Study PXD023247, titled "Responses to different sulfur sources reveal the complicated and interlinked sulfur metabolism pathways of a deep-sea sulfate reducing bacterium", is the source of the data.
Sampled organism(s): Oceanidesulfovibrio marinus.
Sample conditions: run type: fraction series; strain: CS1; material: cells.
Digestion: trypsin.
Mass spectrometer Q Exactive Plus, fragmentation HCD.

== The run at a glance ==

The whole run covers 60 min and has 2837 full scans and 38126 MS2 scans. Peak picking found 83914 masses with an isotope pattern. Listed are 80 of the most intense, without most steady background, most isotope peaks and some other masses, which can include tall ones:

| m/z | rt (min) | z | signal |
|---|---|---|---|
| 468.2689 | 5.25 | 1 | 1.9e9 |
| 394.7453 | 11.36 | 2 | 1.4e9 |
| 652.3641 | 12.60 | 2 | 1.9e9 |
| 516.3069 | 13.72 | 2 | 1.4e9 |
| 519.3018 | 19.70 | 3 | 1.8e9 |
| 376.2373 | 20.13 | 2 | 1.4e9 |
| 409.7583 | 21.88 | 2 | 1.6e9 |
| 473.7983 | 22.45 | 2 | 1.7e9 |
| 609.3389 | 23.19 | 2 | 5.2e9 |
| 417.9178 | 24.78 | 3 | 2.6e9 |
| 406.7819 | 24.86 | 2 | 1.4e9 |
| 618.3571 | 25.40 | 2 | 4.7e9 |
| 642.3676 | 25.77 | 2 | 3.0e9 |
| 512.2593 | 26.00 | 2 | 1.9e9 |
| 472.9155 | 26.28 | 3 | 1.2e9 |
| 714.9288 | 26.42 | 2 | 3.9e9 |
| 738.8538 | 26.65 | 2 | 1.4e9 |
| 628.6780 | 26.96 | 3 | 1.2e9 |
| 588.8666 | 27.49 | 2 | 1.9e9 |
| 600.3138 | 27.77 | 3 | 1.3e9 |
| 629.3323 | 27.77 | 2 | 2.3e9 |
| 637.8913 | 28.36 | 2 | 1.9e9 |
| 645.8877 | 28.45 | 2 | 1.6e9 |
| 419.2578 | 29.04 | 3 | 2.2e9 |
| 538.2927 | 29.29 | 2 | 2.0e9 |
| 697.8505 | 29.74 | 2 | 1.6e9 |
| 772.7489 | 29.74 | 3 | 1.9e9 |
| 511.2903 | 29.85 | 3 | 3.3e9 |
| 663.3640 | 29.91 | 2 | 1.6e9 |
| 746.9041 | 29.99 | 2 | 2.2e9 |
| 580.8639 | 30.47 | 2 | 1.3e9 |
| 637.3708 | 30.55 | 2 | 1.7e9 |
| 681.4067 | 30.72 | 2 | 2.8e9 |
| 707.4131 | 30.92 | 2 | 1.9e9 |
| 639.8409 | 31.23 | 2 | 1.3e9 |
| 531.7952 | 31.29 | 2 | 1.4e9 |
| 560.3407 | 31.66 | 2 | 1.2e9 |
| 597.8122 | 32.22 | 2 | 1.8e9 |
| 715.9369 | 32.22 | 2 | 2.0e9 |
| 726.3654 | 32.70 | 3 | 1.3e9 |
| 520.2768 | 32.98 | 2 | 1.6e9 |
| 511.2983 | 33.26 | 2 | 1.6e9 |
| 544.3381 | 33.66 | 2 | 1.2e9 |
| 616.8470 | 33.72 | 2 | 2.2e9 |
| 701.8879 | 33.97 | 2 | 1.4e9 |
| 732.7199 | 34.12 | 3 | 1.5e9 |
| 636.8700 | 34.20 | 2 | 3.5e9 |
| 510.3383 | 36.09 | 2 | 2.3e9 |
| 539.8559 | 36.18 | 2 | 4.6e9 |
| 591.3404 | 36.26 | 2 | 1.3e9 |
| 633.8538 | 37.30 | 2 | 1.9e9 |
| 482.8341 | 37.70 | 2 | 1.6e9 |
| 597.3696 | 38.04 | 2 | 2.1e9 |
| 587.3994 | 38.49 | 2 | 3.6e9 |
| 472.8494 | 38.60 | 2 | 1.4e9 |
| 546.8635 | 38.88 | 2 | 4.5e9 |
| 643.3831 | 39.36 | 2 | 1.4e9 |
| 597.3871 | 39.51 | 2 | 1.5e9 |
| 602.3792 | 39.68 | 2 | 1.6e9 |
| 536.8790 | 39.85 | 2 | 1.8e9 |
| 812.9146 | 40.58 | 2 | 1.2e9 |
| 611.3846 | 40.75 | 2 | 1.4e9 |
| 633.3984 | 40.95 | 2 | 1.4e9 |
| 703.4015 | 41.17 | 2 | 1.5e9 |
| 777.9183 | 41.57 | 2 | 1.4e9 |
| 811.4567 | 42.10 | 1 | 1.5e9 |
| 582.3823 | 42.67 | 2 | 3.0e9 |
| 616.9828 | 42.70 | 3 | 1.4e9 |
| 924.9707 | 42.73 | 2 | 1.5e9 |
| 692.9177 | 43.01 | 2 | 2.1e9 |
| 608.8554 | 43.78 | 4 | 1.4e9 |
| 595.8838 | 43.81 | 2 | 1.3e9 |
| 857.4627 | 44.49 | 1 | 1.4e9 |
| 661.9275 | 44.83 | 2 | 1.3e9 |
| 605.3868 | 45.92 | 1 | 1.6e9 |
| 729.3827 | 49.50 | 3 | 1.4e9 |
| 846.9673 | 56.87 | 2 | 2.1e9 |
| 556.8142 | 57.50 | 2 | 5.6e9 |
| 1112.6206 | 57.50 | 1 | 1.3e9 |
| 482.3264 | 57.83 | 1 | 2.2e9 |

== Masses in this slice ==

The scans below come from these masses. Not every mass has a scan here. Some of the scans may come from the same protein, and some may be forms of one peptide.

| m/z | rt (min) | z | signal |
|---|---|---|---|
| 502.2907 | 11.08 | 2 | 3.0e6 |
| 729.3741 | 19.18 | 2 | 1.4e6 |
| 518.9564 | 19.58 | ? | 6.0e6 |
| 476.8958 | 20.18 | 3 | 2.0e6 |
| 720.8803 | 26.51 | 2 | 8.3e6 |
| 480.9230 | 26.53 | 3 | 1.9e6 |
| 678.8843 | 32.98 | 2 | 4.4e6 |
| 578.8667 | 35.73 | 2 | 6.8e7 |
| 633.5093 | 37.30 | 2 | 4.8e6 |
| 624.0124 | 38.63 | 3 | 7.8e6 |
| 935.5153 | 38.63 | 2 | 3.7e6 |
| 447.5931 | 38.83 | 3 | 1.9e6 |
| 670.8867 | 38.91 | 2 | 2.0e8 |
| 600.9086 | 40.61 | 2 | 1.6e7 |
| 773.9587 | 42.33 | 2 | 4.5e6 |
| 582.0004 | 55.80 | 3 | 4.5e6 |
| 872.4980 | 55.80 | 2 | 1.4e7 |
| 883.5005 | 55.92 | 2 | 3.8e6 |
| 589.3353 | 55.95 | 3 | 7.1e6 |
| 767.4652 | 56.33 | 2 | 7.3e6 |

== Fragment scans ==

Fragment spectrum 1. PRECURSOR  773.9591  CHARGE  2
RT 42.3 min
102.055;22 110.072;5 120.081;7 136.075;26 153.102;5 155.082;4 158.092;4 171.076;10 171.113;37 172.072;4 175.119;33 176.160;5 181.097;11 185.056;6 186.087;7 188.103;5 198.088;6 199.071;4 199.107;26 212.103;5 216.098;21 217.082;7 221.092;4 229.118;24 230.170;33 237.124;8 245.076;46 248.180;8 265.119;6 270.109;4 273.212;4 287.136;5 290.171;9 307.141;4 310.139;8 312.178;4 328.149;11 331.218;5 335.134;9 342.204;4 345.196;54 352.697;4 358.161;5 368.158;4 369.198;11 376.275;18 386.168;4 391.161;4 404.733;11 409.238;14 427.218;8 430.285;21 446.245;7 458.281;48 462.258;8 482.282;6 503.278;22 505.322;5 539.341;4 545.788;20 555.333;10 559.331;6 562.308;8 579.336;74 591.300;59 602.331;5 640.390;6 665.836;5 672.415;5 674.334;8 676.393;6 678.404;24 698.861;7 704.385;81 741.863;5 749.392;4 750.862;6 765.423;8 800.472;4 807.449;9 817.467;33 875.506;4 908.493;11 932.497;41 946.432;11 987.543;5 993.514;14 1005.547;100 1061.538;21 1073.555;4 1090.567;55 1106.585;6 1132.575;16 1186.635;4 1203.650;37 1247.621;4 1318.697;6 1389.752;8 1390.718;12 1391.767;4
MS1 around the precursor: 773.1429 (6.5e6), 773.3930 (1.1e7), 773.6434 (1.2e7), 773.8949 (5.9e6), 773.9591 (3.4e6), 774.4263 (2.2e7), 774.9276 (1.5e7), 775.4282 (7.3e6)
Candidates: {"[+229.1629]-SELIQELEK[+229.1629]": 0.90}
Fragment matches:
immonium E	102.055
whole tag	230.170
y1	376.275
b2	446.245
y2	505.322
b3	559.331
b4	672.415
b5	800.472
y5	875.506
Another precursor seems to contribute: [+229.1629]-DLPPGPYTFGVR (2+), giving y1 175.119, b2 458.281, b3 555.333, y9 993.514, y10 1090.567, y11 1203.650

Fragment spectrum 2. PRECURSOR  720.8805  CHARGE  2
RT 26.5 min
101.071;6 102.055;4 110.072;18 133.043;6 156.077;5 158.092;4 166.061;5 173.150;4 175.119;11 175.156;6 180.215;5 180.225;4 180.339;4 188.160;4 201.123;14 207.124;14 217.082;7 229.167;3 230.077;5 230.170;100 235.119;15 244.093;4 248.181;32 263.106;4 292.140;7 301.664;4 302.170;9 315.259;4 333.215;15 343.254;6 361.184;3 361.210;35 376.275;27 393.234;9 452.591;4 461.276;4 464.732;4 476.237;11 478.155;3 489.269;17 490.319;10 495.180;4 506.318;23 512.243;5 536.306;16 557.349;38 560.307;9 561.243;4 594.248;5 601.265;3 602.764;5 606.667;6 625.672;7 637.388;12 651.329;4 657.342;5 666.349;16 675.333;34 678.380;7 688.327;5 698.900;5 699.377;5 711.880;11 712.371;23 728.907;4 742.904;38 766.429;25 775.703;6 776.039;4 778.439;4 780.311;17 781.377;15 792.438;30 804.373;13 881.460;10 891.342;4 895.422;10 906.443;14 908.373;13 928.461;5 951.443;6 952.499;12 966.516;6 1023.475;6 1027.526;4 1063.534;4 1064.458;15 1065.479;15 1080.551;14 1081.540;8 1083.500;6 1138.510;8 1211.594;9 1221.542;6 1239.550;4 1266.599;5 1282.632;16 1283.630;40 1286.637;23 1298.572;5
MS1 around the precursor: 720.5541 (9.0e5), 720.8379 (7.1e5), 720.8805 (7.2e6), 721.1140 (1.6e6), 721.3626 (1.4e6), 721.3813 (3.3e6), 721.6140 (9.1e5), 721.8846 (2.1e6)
Candidates: {"[+229.1629]-MNTTLDC[+57.0215]K[+229.1629]": 0.90}
Fragment matches:
immonium C(cam)	133.043
whole tag	230.170
a1	333.215
b1	361.210
y1	376.275
y2	536.306
y3	651.329
prec-H2O²⁺	711.880
prec-NH3²⁺	712.371
y6	966.516
y7-NH3	1063.534
b7	1065.479
y7	1080.551

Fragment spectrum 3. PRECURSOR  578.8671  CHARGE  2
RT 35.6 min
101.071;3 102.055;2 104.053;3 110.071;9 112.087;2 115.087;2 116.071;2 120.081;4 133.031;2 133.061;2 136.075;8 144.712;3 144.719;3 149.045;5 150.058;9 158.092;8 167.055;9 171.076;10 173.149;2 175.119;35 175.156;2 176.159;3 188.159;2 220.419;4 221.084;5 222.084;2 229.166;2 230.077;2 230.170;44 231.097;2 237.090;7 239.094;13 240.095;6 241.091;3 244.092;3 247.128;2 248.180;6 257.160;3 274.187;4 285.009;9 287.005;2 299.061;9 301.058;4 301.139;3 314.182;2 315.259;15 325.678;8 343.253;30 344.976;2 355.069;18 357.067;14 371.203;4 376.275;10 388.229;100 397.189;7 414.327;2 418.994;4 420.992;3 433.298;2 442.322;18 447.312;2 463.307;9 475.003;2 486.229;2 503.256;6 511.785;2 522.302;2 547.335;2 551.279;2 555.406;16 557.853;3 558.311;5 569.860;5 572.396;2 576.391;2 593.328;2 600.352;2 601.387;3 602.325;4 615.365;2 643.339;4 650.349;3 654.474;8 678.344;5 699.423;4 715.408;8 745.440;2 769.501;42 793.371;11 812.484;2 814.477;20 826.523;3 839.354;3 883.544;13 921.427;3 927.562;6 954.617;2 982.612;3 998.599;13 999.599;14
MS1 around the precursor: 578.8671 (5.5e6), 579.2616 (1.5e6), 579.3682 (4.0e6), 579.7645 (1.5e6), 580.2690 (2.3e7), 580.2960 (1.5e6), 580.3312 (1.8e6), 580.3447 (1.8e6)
Candidates: {"[+229.1629]-IVIVN[+0.9840]GGVR": 0.99}
Fragment matches:
immonium R-NH3	112.087
y1-NH3	158.092
y1	175.119
internal N[+0.9840]GG	230.077
whole tag	230.170
y2-NH3	257.160
y2	274.187
y3-NH3	314.182
a1	315.259
b1	343.253
y4-NH3	371.203
y4	388.229
a2	414.327
b2	442.322
y5-NH3	486.229
y5	503.256
b3	555.406
prec-H2O²⁺	569.860
y6	602.325
b4	654.474
y7	715.408
b5	769.501
y8	814.477
b6	826.523
b7	883.544
a8	954.617
b8	982.612

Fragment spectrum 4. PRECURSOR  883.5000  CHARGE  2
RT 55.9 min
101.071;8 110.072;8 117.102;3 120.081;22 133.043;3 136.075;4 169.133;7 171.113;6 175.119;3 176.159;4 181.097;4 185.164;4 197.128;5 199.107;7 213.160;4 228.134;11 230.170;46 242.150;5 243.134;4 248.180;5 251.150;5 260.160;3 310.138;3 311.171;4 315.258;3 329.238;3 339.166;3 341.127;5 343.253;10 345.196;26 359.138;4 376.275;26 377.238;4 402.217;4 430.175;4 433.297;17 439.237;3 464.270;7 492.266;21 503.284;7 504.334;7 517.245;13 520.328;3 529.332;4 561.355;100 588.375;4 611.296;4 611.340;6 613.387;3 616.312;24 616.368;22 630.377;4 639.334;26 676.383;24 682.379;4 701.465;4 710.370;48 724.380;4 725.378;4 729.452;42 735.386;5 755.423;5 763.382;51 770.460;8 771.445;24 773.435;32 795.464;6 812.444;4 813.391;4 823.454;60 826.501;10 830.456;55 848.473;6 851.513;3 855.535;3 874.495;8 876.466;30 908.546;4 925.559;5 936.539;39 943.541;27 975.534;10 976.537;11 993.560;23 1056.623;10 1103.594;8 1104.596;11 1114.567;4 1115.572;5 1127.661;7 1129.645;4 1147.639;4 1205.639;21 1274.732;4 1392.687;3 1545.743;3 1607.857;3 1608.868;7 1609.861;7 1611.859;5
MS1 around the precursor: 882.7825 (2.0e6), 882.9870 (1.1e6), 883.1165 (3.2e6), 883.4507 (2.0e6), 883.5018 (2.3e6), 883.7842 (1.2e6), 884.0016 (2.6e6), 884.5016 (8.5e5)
Candidates: {"[+229.1629]-DFFALLGPN[+0.9840]GAGK[+229.1629]": 0.99}
Fragment matches:
immonium F	120.081
internal LG	171.113
whole tag	230.170
b1	345.196
y1	376.275
y2	433.297
a2	464.270
b2	492.266
y3	504.334
y4	561.355
a3	611.340
b3	639.334
y5	676.383
a4	682.379
b4	710.370
y6	773.435
a5	795.464
b5	823.454
y7	830.456
prec-H2O²⁺	874.495
a6	908.546
b6	936.539
y8	943.541
b7	993.560
y9	1056.623
y10	1127.661
b9	1205.639
y11	1274.732

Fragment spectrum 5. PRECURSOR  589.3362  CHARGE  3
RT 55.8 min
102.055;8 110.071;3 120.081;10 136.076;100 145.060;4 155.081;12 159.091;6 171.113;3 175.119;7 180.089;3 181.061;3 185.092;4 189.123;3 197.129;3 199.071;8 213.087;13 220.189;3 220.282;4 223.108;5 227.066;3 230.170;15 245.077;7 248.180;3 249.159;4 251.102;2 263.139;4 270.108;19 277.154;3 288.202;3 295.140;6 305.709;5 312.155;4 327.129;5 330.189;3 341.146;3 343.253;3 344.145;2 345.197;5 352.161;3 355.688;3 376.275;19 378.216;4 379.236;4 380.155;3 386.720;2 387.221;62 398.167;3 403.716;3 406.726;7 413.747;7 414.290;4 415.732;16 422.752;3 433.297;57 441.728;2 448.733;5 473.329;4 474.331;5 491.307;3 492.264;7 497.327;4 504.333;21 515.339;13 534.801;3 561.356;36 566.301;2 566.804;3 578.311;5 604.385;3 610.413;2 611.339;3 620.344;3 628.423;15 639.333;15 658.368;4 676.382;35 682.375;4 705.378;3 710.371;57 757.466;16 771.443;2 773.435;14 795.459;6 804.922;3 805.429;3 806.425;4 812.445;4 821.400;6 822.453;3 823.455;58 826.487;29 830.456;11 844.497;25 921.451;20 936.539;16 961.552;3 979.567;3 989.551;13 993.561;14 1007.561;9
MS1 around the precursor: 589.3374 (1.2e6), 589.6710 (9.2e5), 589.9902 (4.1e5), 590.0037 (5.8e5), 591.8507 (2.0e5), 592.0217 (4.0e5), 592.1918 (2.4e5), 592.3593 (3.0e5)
The same neutral mass as scan 4, at another charge and at about the same time. Recurring here: scan 4's b7, y1, y2, y3, y4, y5, y6 and y7.
Candidates: {"[+229.1629]-DFFALLGPN[+0.9840]GAGK[+229.1629]": 0.99}
Fragment matches:
immonium F	120.081
internal GP	155.081
internal LG	171.113
internal PN[+0.9840]-CO	185.092
internal PN[+0.9840]	213.087
whole tag	230.170
internal GPN[+0.9840]	270.108
internal GPN[+0.9840]G	327.129
internal PN[+0.9840]GA	341.146
b1	345.197
y1	376.275
y6²⁺	387.221
internal PN[+0.9840]GAG	398.167
y7²⁺	415.732
y2	433.297
b2	492.264
y3	504.333
y4	561.356
a3	611.339
b3	639.333
y5	676.382
a4	682.375
b4	710.371
y6	773.435
a5	795.459
b5	823.455
y7	830.456
b6	936.539
b7	993.561

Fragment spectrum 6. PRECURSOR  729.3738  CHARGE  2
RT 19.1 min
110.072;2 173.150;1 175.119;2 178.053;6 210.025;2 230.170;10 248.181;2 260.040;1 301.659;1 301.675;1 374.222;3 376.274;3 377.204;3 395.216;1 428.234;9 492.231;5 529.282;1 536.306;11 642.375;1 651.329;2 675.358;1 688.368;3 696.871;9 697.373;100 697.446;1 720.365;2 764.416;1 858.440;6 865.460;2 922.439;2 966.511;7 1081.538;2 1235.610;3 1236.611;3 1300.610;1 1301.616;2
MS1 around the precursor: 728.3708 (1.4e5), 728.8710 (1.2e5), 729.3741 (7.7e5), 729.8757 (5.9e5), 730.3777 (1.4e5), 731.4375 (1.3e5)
Against scan 2, this peptide measures about 16.99 Da heavier. Recurring here: that scan's y1, y2, y3 and y6.
Candidates: {"[+229.1629]-M[+15.9949]N[+0.9840]TTLDC[+57.0215]K[+229.1629]": 0.99}
Fragment matches:
whole tag	230.170
y1	376.274
b1	377.204
b2-CH4SO	428.234
b2	492.231
b3-CH4SO	529.282
y2	536.306
y3	651.329
prec-CH4SO²⁺	697.373
prec-H2O²⁺	720.365
y4	764.416
b6-CH4SO	858.440
y5	865.460
b6	922.439
y6	966.511
y7	1081.538

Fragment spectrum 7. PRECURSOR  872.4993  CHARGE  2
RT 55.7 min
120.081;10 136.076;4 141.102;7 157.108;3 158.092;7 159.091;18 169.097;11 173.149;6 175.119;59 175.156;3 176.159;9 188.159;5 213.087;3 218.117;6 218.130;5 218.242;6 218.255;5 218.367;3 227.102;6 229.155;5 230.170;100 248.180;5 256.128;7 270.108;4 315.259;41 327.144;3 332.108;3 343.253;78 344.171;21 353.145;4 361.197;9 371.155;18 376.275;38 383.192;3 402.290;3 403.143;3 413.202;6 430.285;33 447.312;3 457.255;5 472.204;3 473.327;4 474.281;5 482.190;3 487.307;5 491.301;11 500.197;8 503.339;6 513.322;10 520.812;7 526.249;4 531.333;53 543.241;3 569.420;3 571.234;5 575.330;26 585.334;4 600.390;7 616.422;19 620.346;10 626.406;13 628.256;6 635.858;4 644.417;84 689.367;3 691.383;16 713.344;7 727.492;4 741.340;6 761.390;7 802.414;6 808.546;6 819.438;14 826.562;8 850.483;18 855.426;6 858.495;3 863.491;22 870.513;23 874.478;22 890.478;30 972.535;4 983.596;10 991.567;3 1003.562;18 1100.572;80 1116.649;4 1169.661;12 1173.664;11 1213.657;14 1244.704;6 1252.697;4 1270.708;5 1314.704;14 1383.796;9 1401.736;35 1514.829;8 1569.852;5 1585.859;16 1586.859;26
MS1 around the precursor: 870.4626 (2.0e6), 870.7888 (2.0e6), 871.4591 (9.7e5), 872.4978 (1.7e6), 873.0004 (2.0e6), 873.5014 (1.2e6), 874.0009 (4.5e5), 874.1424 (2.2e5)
Candidates: {"[+229.1629]-LSTLPELGETLWR": 0.99}
Fragment matches:
y1-H2O	157.108
y1-NH3	158.092
immonium W	159.091
y1	175.119
internal PE	227.102
whole tag	230.170
a1	315.259
b1	343.253
y2-NH3	344.171
y2	361.197
a2	402.290
b2	430.285
y3-NH3	457.255
y3	474.281
a3	503.339
b3-H2O	513.322
internal PELGE	526.249
b3	531.333
y4	575.330
a4	616.422
b4-H2O	626.406
b4	644.417
y6	761.390
prec-H2O²⁺	863.491
b6	870.513
y7	874.478
b7	983.596
y9	1100.572
b9	1169.661
y10	1213.657
b10-H2O	1252.697
b10	1270.708
y11	1314.704
b11	1383.796
y12	1401.736

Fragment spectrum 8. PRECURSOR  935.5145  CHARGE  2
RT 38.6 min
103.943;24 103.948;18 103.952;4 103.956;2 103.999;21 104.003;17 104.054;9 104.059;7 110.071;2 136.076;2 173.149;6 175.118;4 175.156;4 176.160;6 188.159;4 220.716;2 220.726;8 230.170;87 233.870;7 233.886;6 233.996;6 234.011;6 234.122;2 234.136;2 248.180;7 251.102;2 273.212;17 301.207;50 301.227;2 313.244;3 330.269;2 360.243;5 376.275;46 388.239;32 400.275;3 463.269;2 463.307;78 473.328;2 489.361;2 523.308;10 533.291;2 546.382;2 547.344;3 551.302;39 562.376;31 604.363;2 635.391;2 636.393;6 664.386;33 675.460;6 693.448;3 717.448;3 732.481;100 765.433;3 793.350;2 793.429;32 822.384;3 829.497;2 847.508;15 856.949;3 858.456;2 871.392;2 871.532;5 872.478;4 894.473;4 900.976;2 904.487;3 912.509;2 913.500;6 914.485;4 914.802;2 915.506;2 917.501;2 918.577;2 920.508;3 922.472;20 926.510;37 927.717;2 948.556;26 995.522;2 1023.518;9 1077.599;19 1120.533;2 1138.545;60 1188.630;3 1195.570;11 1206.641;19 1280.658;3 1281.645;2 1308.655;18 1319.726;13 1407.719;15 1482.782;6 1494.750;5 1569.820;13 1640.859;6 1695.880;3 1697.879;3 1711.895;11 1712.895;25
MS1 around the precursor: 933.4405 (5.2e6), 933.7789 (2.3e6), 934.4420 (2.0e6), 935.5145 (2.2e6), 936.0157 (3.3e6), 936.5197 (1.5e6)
Candidates: {"[+229.1629]-ASYLEETDGLVSK[+229.1629]": 0.99}
Fragment matches:
immonium Y	136.076
whole tag	230.170
internal SY	251.102
a1	273.212
b1	301.207
a2	360.243
y1	376.275
b2	388.239
y2	463.307
a3	523.308
b3-H2O	533.291
b3	551.302
y3	562.376
a4	636.393
b4	664.386
y4	675.460
y5	732.481
a5	765.433
b5	793.429
y6-H2O	829.497
y6	847.508
a6	894.473
b6	922.472
prec-H2O²⁺	926.510
y7	948.556
a7	995.522
b7	1023.518
y8	1077.599
b8-H2O	1120.533
b8	1138.545
y9-H2O	1188.630
b9	1195.570
y9	1206.641
a10	1280.658
b10	1308.655
y10	1319.726
b11	1407.719
y11	1482.782
b12	1494.750
y12	1569.820

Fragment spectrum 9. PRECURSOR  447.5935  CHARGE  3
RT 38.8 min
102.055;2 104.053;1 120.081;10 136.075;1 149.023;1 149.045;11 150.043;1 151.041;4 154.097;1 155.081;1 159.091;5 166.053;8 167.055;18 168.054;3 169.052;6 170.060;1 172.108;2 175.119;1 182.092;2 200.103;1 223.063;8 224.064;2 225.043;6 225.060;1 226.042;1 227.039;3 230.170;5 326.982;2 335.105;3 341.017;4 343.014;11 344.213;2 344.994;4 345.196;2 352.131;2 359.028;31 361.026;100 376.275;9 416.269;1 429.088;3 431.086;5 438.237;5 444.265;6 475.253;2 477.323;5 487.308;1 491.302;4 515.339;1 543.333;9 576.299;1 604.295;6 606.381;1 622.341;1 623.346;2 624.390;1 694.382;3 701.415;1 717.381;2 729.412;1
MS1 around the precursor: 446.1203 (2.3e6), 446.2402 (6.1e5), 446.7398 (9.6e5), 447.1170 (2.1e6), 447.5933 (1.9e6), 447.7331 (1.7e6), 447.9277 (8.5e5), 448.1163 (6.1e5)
Candidates: {"[+229.1629]-NMELFTK[+229.1629]": 0.90}
Fragment matches:
immonium E	102.055
immonium M	104.053
immonium F	120.081
whole tag	230.170
b1	344.213
y1	376.275
b2	475.253
y2	477.323
a3	576.299
b3	604.295
y3-H2O	606.381
y3	624.390
b4	717.381

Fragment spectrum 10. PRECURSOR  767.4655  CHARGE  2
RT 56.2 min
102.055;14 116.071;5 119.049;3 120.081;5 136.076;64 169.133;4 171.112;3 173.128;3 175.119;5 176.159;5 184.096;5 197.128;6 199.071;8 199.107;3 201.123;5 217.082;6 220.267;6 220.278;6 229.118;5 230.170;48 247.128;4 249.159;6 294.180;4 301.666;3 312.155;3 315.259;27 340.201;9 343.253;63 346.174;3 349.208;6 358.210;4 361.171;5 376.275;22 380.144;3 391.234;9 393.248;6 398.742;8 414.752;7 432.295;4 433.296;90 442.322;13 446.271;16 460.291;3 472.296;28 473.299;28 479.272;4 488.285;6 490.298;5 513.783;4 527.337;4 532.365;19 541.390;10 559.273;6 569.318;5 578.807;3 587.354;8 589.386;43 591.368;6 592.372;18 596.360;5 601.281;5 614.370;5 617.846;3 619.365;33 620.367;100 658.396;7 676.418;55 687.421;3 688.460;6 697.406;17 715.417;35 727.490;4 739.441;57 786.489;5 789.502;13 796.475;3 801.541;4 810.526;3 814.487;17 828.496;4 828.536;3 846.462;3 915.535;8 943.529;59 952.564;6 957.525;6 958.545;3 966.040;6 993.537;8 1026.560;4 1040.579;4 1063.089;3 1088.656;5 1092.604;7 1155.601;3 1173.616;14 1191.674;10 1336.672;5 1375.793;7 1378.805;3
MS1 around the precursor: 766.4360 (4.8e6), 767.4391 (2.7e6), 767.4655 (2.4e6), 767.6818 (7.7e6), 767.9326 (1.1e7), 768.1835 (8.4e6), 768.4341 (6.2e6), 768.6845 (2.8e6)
Candidates: {"[+229.1629]-IVVFLTADTIGR": 0.90}
Fragment matches:
immonium F	120.081
y1	175.119
whole tag	230.170
a1	315.259
b1	343.253
b2	442.322
y4	446.271
b3	541.390
b4	688.460
b5	801.541
y8	846.462
y9	993.537
b8	1088.656
y10	1092.604
y11	1191.674

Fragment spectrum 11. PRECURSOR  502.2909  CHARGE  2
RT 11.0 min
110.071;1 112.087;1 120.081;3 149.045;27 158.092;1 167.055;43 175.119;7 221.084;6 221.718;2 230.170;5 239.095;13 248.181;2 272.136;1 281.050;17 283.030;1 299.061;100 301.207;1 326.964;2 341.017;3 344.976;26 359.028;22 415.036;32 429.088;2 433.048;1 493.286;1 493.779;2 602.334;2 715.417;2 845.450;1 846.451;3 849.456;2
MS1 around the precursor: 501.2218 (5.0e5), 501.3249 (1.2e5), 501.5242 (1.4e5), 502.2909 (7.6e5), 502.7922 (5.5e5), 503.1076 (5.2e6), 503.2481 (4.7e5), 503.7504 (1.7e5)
Candidates: {"[+229.1629]-AAETLNR": 0.75}
Fragment matches:
immonium R-NH3	112.087
y1-NH3	158.092
y1	175.119
whole tag	230.170
y2-NH3	272.136
b1	301.207
prec-H2O²⁺	493.286
prec-NH3²⁺	493.779
b4	602.334
b5	715.417

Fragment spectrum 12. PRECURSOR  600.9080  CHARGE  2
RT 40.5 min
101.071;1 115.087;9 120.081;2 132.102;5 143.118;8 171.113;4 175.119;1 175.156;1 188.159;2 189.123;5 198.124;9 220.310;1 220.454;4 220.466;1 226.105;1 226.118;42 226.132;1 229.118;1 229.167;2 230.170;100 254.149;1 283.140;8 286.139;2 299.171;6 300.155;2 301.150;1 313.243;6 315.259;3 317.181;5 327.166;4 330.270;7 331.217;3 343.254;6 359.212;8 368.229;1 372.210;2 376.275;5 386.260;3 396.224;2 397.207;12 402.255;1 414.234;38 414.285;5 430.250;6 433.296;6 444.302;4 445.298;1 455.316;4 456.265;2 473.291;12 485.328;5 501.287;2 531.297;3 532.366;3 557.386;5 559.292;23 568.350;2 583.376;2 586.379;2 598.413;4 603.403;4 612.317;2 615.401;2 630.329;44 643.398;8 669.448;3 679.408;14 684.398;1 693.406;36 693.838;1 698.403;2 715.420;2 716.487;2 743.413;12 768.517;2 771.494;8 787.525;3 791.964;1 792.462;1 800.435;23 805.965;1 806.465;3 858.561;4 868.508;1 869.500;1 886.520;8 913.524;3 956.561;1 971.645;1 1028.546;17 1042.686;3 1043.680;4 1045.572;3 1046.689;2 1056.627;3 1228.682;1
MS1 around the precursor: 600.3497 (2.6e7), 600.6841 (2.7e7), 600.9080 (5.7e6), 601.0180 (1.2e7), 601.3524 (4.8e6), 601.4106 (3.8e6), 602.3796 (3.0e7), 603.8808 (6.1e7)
Candidates: {"[+229.1629]-LAALAVGK[+229.1629]": 0.90}
Fragment matches:
whole tag	230.170
a1	315.259
b1	343.254
y1	376.275
y2	433.296
b3	485.328
y3	532.366
y4-NH3	586.379
b4	598.413
y4	603.403
b5	669.448
y5	716.487
b6	768.517
y6	787.525
y7	858.561

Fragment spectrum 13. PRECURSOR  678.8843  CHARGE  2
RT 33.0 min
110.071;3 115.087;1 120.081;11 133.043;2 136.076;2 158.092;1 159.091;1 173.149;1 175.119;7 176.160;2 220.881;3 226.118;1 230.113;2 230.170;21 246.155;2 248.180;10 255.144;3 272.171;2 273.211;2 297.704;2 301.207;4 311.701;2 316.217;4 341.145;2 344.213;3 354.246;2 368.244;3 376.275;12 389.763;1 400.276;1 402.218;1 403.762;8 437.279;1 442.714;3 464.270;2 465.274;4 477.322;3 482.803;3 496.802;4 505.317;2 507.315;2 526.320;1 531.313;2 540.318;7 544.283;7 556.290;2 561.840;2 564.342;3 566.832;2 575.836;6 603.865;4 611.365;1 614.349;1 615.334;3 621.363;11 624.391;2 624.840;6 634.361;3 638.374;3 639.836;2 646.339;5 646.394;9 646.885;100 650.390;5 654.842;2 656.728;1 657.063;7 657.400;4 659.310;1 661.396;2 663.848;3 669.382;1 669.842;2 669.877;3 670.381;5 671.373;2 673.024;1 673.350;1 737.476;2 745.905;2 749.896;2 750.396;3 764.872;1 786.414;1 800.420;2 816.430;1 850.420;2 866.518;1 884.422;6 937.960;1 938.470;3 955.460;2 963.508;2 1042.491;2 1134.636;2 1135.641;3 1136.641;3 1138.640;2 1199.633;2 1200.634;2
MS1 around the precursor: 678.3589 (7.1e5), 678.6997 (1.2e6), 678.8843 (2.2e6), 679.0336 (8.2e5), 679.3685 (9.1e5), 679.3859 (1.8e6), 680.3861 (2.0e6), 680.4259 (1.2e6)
Relative to scan 9, this peptide measures about 16.00 Da heavier. The peaks in common include that scan's b1, y1, y2 and y3.
Candidates: {"[+229.1629]-NM[+15.9949]ELFTK[+229.1629]": 0.90}
Fragment matches:
immonium F	120.081
whole tag	230.170
a1	316.217
b1	344.213
y1	376.275
y2	477.322
b3-CH4SO	556.290
y3	624.391
prec-CH4SO²⁺	646.885
prec-H2O²⁺	669.877
prec-H2O²⁺+i	670.381
y4	737.476
y5	866.518

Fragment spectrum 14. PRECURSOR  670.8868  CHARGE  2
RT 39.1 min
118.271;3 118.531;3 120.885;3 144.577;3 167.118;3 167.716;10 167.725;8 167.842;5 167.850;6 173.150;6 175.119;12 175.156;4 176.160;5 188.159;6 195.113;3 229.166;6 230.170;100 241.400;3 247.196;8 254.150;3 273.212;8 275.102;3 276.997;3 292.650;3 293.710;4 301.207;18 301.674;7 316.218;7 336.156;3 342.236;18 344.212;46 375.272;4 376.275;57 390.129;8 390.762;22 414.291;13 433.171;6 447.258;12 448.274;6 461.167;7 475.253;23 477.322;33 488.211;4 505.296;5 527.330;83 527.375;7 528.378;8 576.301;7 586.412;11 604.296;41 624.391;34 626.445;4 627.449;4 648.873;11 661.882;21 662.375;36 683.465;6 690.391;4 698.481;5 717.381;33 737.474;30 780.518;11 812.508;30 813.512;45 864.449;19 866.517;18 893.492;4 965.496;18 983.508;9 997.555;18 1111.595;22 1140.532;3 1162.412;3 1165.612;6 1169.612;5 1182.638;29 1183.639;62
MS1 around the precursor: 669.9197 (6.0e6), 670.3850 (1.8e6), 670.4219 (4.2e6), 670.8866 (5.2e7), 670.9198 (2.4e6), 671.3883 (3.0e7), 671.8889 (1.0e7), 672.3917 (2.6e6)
Same neutral mass as scan 9, at another charge and at about the same time. Shared peaks include scan 9's b1, b2, b3, b4, y1, y2 and y3.
Candidates: {"[+229.1629]-NMELFTK[+229.1629]": 0.99}
Fragment matches:
whole tag	230.170
a1	316.218
b1	344.212
y1	376.275
a2	447.258
b2	475.253
y2	477.322
a3	576.301
b3	604.296
y3	624.391
prec-H2O²⁺	661.882
prec-NH3²⁺	662.375
b4	717.381
y4	737.474
b5	864.449
y5	866.517
b6	965.496
y6	997.555

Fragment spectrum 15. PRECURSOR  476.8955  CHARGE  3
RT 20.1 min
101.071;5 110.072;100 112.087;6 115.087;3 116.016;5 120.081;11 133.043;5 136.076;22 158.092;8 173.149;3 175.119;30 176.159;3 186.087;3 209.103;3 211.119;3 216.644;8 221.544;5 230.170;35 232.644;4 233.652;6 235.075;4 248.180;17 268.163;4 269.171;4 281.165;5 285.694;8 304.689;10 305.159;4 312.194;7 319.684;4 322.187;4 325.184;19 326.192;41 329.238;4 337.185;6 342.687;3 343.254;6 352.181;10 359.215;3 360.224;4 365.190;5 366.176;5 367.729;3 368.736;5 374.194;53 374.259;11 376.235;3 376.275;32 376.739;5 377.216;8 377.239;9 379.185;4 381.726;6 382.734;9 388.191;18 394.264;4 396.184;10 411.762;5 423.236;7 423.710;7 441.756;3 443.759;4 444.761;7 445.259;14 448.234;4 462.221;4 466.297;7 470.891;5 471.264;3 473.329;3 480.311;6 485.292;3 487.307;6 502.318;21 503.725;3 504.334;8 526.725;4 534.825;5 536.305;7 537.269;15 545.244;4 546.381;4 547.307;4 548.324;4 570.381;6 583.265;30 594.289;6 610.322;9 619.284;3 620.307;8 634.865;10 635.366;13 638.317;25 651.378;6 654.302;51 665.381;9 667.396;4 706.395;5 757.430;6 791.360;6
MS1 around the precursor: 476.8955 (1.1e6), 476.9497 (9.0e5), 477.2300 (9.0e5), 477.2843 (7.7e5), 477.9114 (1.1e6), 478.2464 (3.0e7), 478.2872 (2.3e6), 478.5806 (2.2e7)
Candidates: {"[+229.1629]-FC[+57.0215]THAC[+57.0215]TFR": 0.99}
Fragment matches:
immonium H	110.072
immonium R-NH3	112.087
immonium F	120.081
immonium C(cam)	133.043
y1-NH3	158.092
y1	175.119
whole tag	230.170
y2-NH3	305.159
y2	322.187
b1	377.239
b4-H2O²⁺	379.185
b4²⁺	388.191
y6²⁺	396.184
y3	423.236
b5²⁺	423.710
prec-H2O³⁺	470.891
b6²⁺	503.725
y8²⁺	526.725
b2	537.269
b7-H2O²⁺	545.244
y4	583.265
a3	610.322
b3-H2O	620.307
b3	638.317
y5	654.302
y6	791.360

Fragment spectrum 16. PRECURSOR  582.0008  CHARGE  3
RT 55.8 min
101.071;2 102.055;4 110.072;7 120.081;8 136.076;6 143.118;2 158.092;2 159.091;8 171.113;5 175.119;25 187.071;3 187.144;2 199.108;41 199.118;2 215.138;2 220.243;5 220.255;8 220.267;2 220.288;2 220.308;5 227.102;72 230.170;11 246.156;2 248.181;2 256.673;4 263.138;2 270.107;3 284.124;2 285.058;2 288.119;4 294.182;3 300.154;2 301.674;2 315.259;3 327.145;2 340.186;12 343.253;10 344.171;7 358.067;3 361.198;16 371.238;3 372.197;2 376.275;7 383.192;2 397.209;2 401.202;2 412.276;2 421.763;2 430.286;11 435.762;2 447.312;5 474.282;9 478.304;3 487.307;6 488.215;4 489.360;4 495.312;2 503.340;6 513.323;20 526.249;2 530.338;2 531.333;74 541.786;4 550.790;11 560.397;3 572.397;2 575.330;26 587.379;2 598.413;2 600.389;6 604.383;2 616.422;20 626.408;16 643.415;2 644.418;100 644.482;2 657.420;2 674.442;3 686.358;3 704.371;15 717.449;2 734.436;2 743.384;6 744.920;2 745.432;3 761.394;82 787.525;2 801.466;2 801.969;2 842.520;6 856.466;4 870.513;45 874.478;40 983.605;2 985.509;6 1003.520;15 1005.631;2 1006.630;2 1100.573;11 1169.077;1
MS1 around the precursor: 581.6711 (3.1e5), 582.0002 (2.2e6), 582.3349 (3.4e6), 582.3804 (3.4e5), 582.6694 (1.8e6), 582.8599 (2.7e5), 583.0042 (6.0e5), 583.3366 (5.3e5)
The same neutral mass as scan 7, in a different charge state and at about the same time. Recurring here: scan 7's b7, y1, y2, y3, y4, y6, y7 and y9.
Candidates: {"[+229.1629]-LSTLPELGETLWR": 0.99}
Fragment matches:
immonium E	102.055
internal LG-CO	143.118
y1-NH3	158.092
immonium W	159.091
internal LG	171.113
y1	175.119
internal GE	187.071
internal TL-CO	187.144
internal PE-CO	199.108
internal TL	215.138
internal PE	227.102
whole tag	230.170
internal GET-H2O	270.107
internal GET	288.119
internal ELG	300.154
a1	315.259
internal LPE	340.186
b1	343.253
y2-NH3	344.171
y2	361.198
y6-H2O²⁺	372.197
internal PELG	397.209
internal LGET	401.202
b2-H2O	412.276
b2	430.286
y3	474.282
a3	503.340
b3-H2O	513.323
internal PELGE	526.249
b3	531.333
y9-H2O²⁺	541.786
y9²⁺	550.790
y4	575.330
a4	616.422
b4-H2O	626.408
b4	644.418
y5-H2O	686.358
y5	704.371
y6-H2O	743.384
y6	761.394
a6	842.520
y7-H2O	856.466
b6	870.513
y7	874.478
b7	983.605
y8-H2O	985.509
y8	1003.520
y9	1100.573

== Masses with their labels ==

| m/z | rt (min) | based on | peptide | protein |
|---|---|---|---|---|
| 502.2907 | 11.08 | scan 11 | [+229.1629]-AAETLNR (uncertain) | ABC transporter substrate-binding protein (A0ABX6NLX7), if the peptide is right |
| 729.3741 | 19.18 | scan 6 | [+229.1629]-M[+15.9949]N[+0.9840]TTLDC[+57.0215]K[+229.1629] | yedF |
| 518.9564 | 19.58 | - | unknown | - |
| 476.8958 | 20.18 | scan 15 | [+229.1629]-FC[+57.0215]THAC[+57.0215]TFR | ABC transporter ATP-binding protein (A0ABX6NCN6) |
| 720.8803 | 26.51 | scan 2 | [+229.1629]-MNTTLDC[+57.0215]K[+229.1629] | yedF |
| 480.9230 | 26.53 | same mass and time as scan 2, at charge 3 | [+229.1629]-MNTTLDC[+57.0215]K[+229.1629] | yedF |
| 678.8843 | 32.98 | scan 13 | [+229.1629]-NM[+15.9949]ELFTK[+229.1629] | TRAP transporter substrate-binding protein (A0ABX6NJM5) |
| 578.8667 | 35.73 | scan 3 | [+229.1629]-IVIVN[+0.9840]GGVR | yedF |
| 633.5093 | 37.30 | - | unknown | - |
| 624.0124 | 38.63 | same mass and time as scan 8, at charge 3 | [+229.1629]-ASYLEETDGLVSK[+229.1629] | ABC transporter substrate-binding protein (A0ABX6NLX7) |
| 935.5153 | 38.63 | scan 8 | [+229.1629]-ASYLEETDGLVSK[+229.1629] | ABC transporter substrate-binding protein (A0ABX6NLX7) |
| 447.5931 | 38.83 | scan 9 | [+229.1629]-NMELFTK[+229.1629] | TRAP transporter substrate-binding protein (A0ABX6NJM5) |
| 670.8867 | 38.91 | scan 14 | [+229.1629]-NMELFTK[+229.1629] | TRAP transporter substrate-binding protein (A0ABX6NJM5) |
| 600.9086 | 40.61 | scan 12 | [+229.1629]-LAALAVGK[+229.1629] | Alpha/beta fold hydrolase (A0ABX6NC12) |
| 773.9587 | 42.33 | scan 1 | [+229.1629]-SELIQELEK[+229.1629] | Alpha/beta fold hydrolase (A0ABX6NC12) |
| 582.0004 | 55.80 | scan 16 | [+229.1629]-LSTLPELGETLWR | yedF |
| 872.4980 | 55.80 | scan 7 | [+229.1629]-LSTLPELGETLWR | yedF |
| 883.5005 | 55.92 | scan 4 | [+229.1629]-DFFALLGPN[+0.9840]GAGK[+229.1629] | ABC transporter ATP-binding protein (A0ABX6NCN6) |
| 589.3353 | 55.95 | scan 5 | [+229.1629]-DFFALLGPN[+0.9840]GAGK[+229.1629] | ABC transporter ATP-binding protein (A0ABX6NCN6) |
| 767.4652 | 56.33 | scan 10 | [+229.1629]-IVVFLTADTIGR | yedF |

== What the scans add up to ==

- Scans 1 and 12: 2 peptides of Alpha/beta fold hydrolase (E8L03_03985, A0ABX6NC12). These scans cover residues 242-249 and 258-266 of its 333 residues.
- Scans 2, 3, 6, 7, 10 and 16: 4 peptides of Sulfurtransferase-like selenium metabolism protein YedF (yedF, A0ABX6NBY2). These scans cover residues 1-8, 98-109 and 123-144 of its 206 residues.
- Scans 4, 5 and 15: 2 peptides of ABC transporter ATP-binding protein (E8L03_05190, A0ABX6NCN6). These scans cover residues 30-42 and 275-283 of its 301 residues.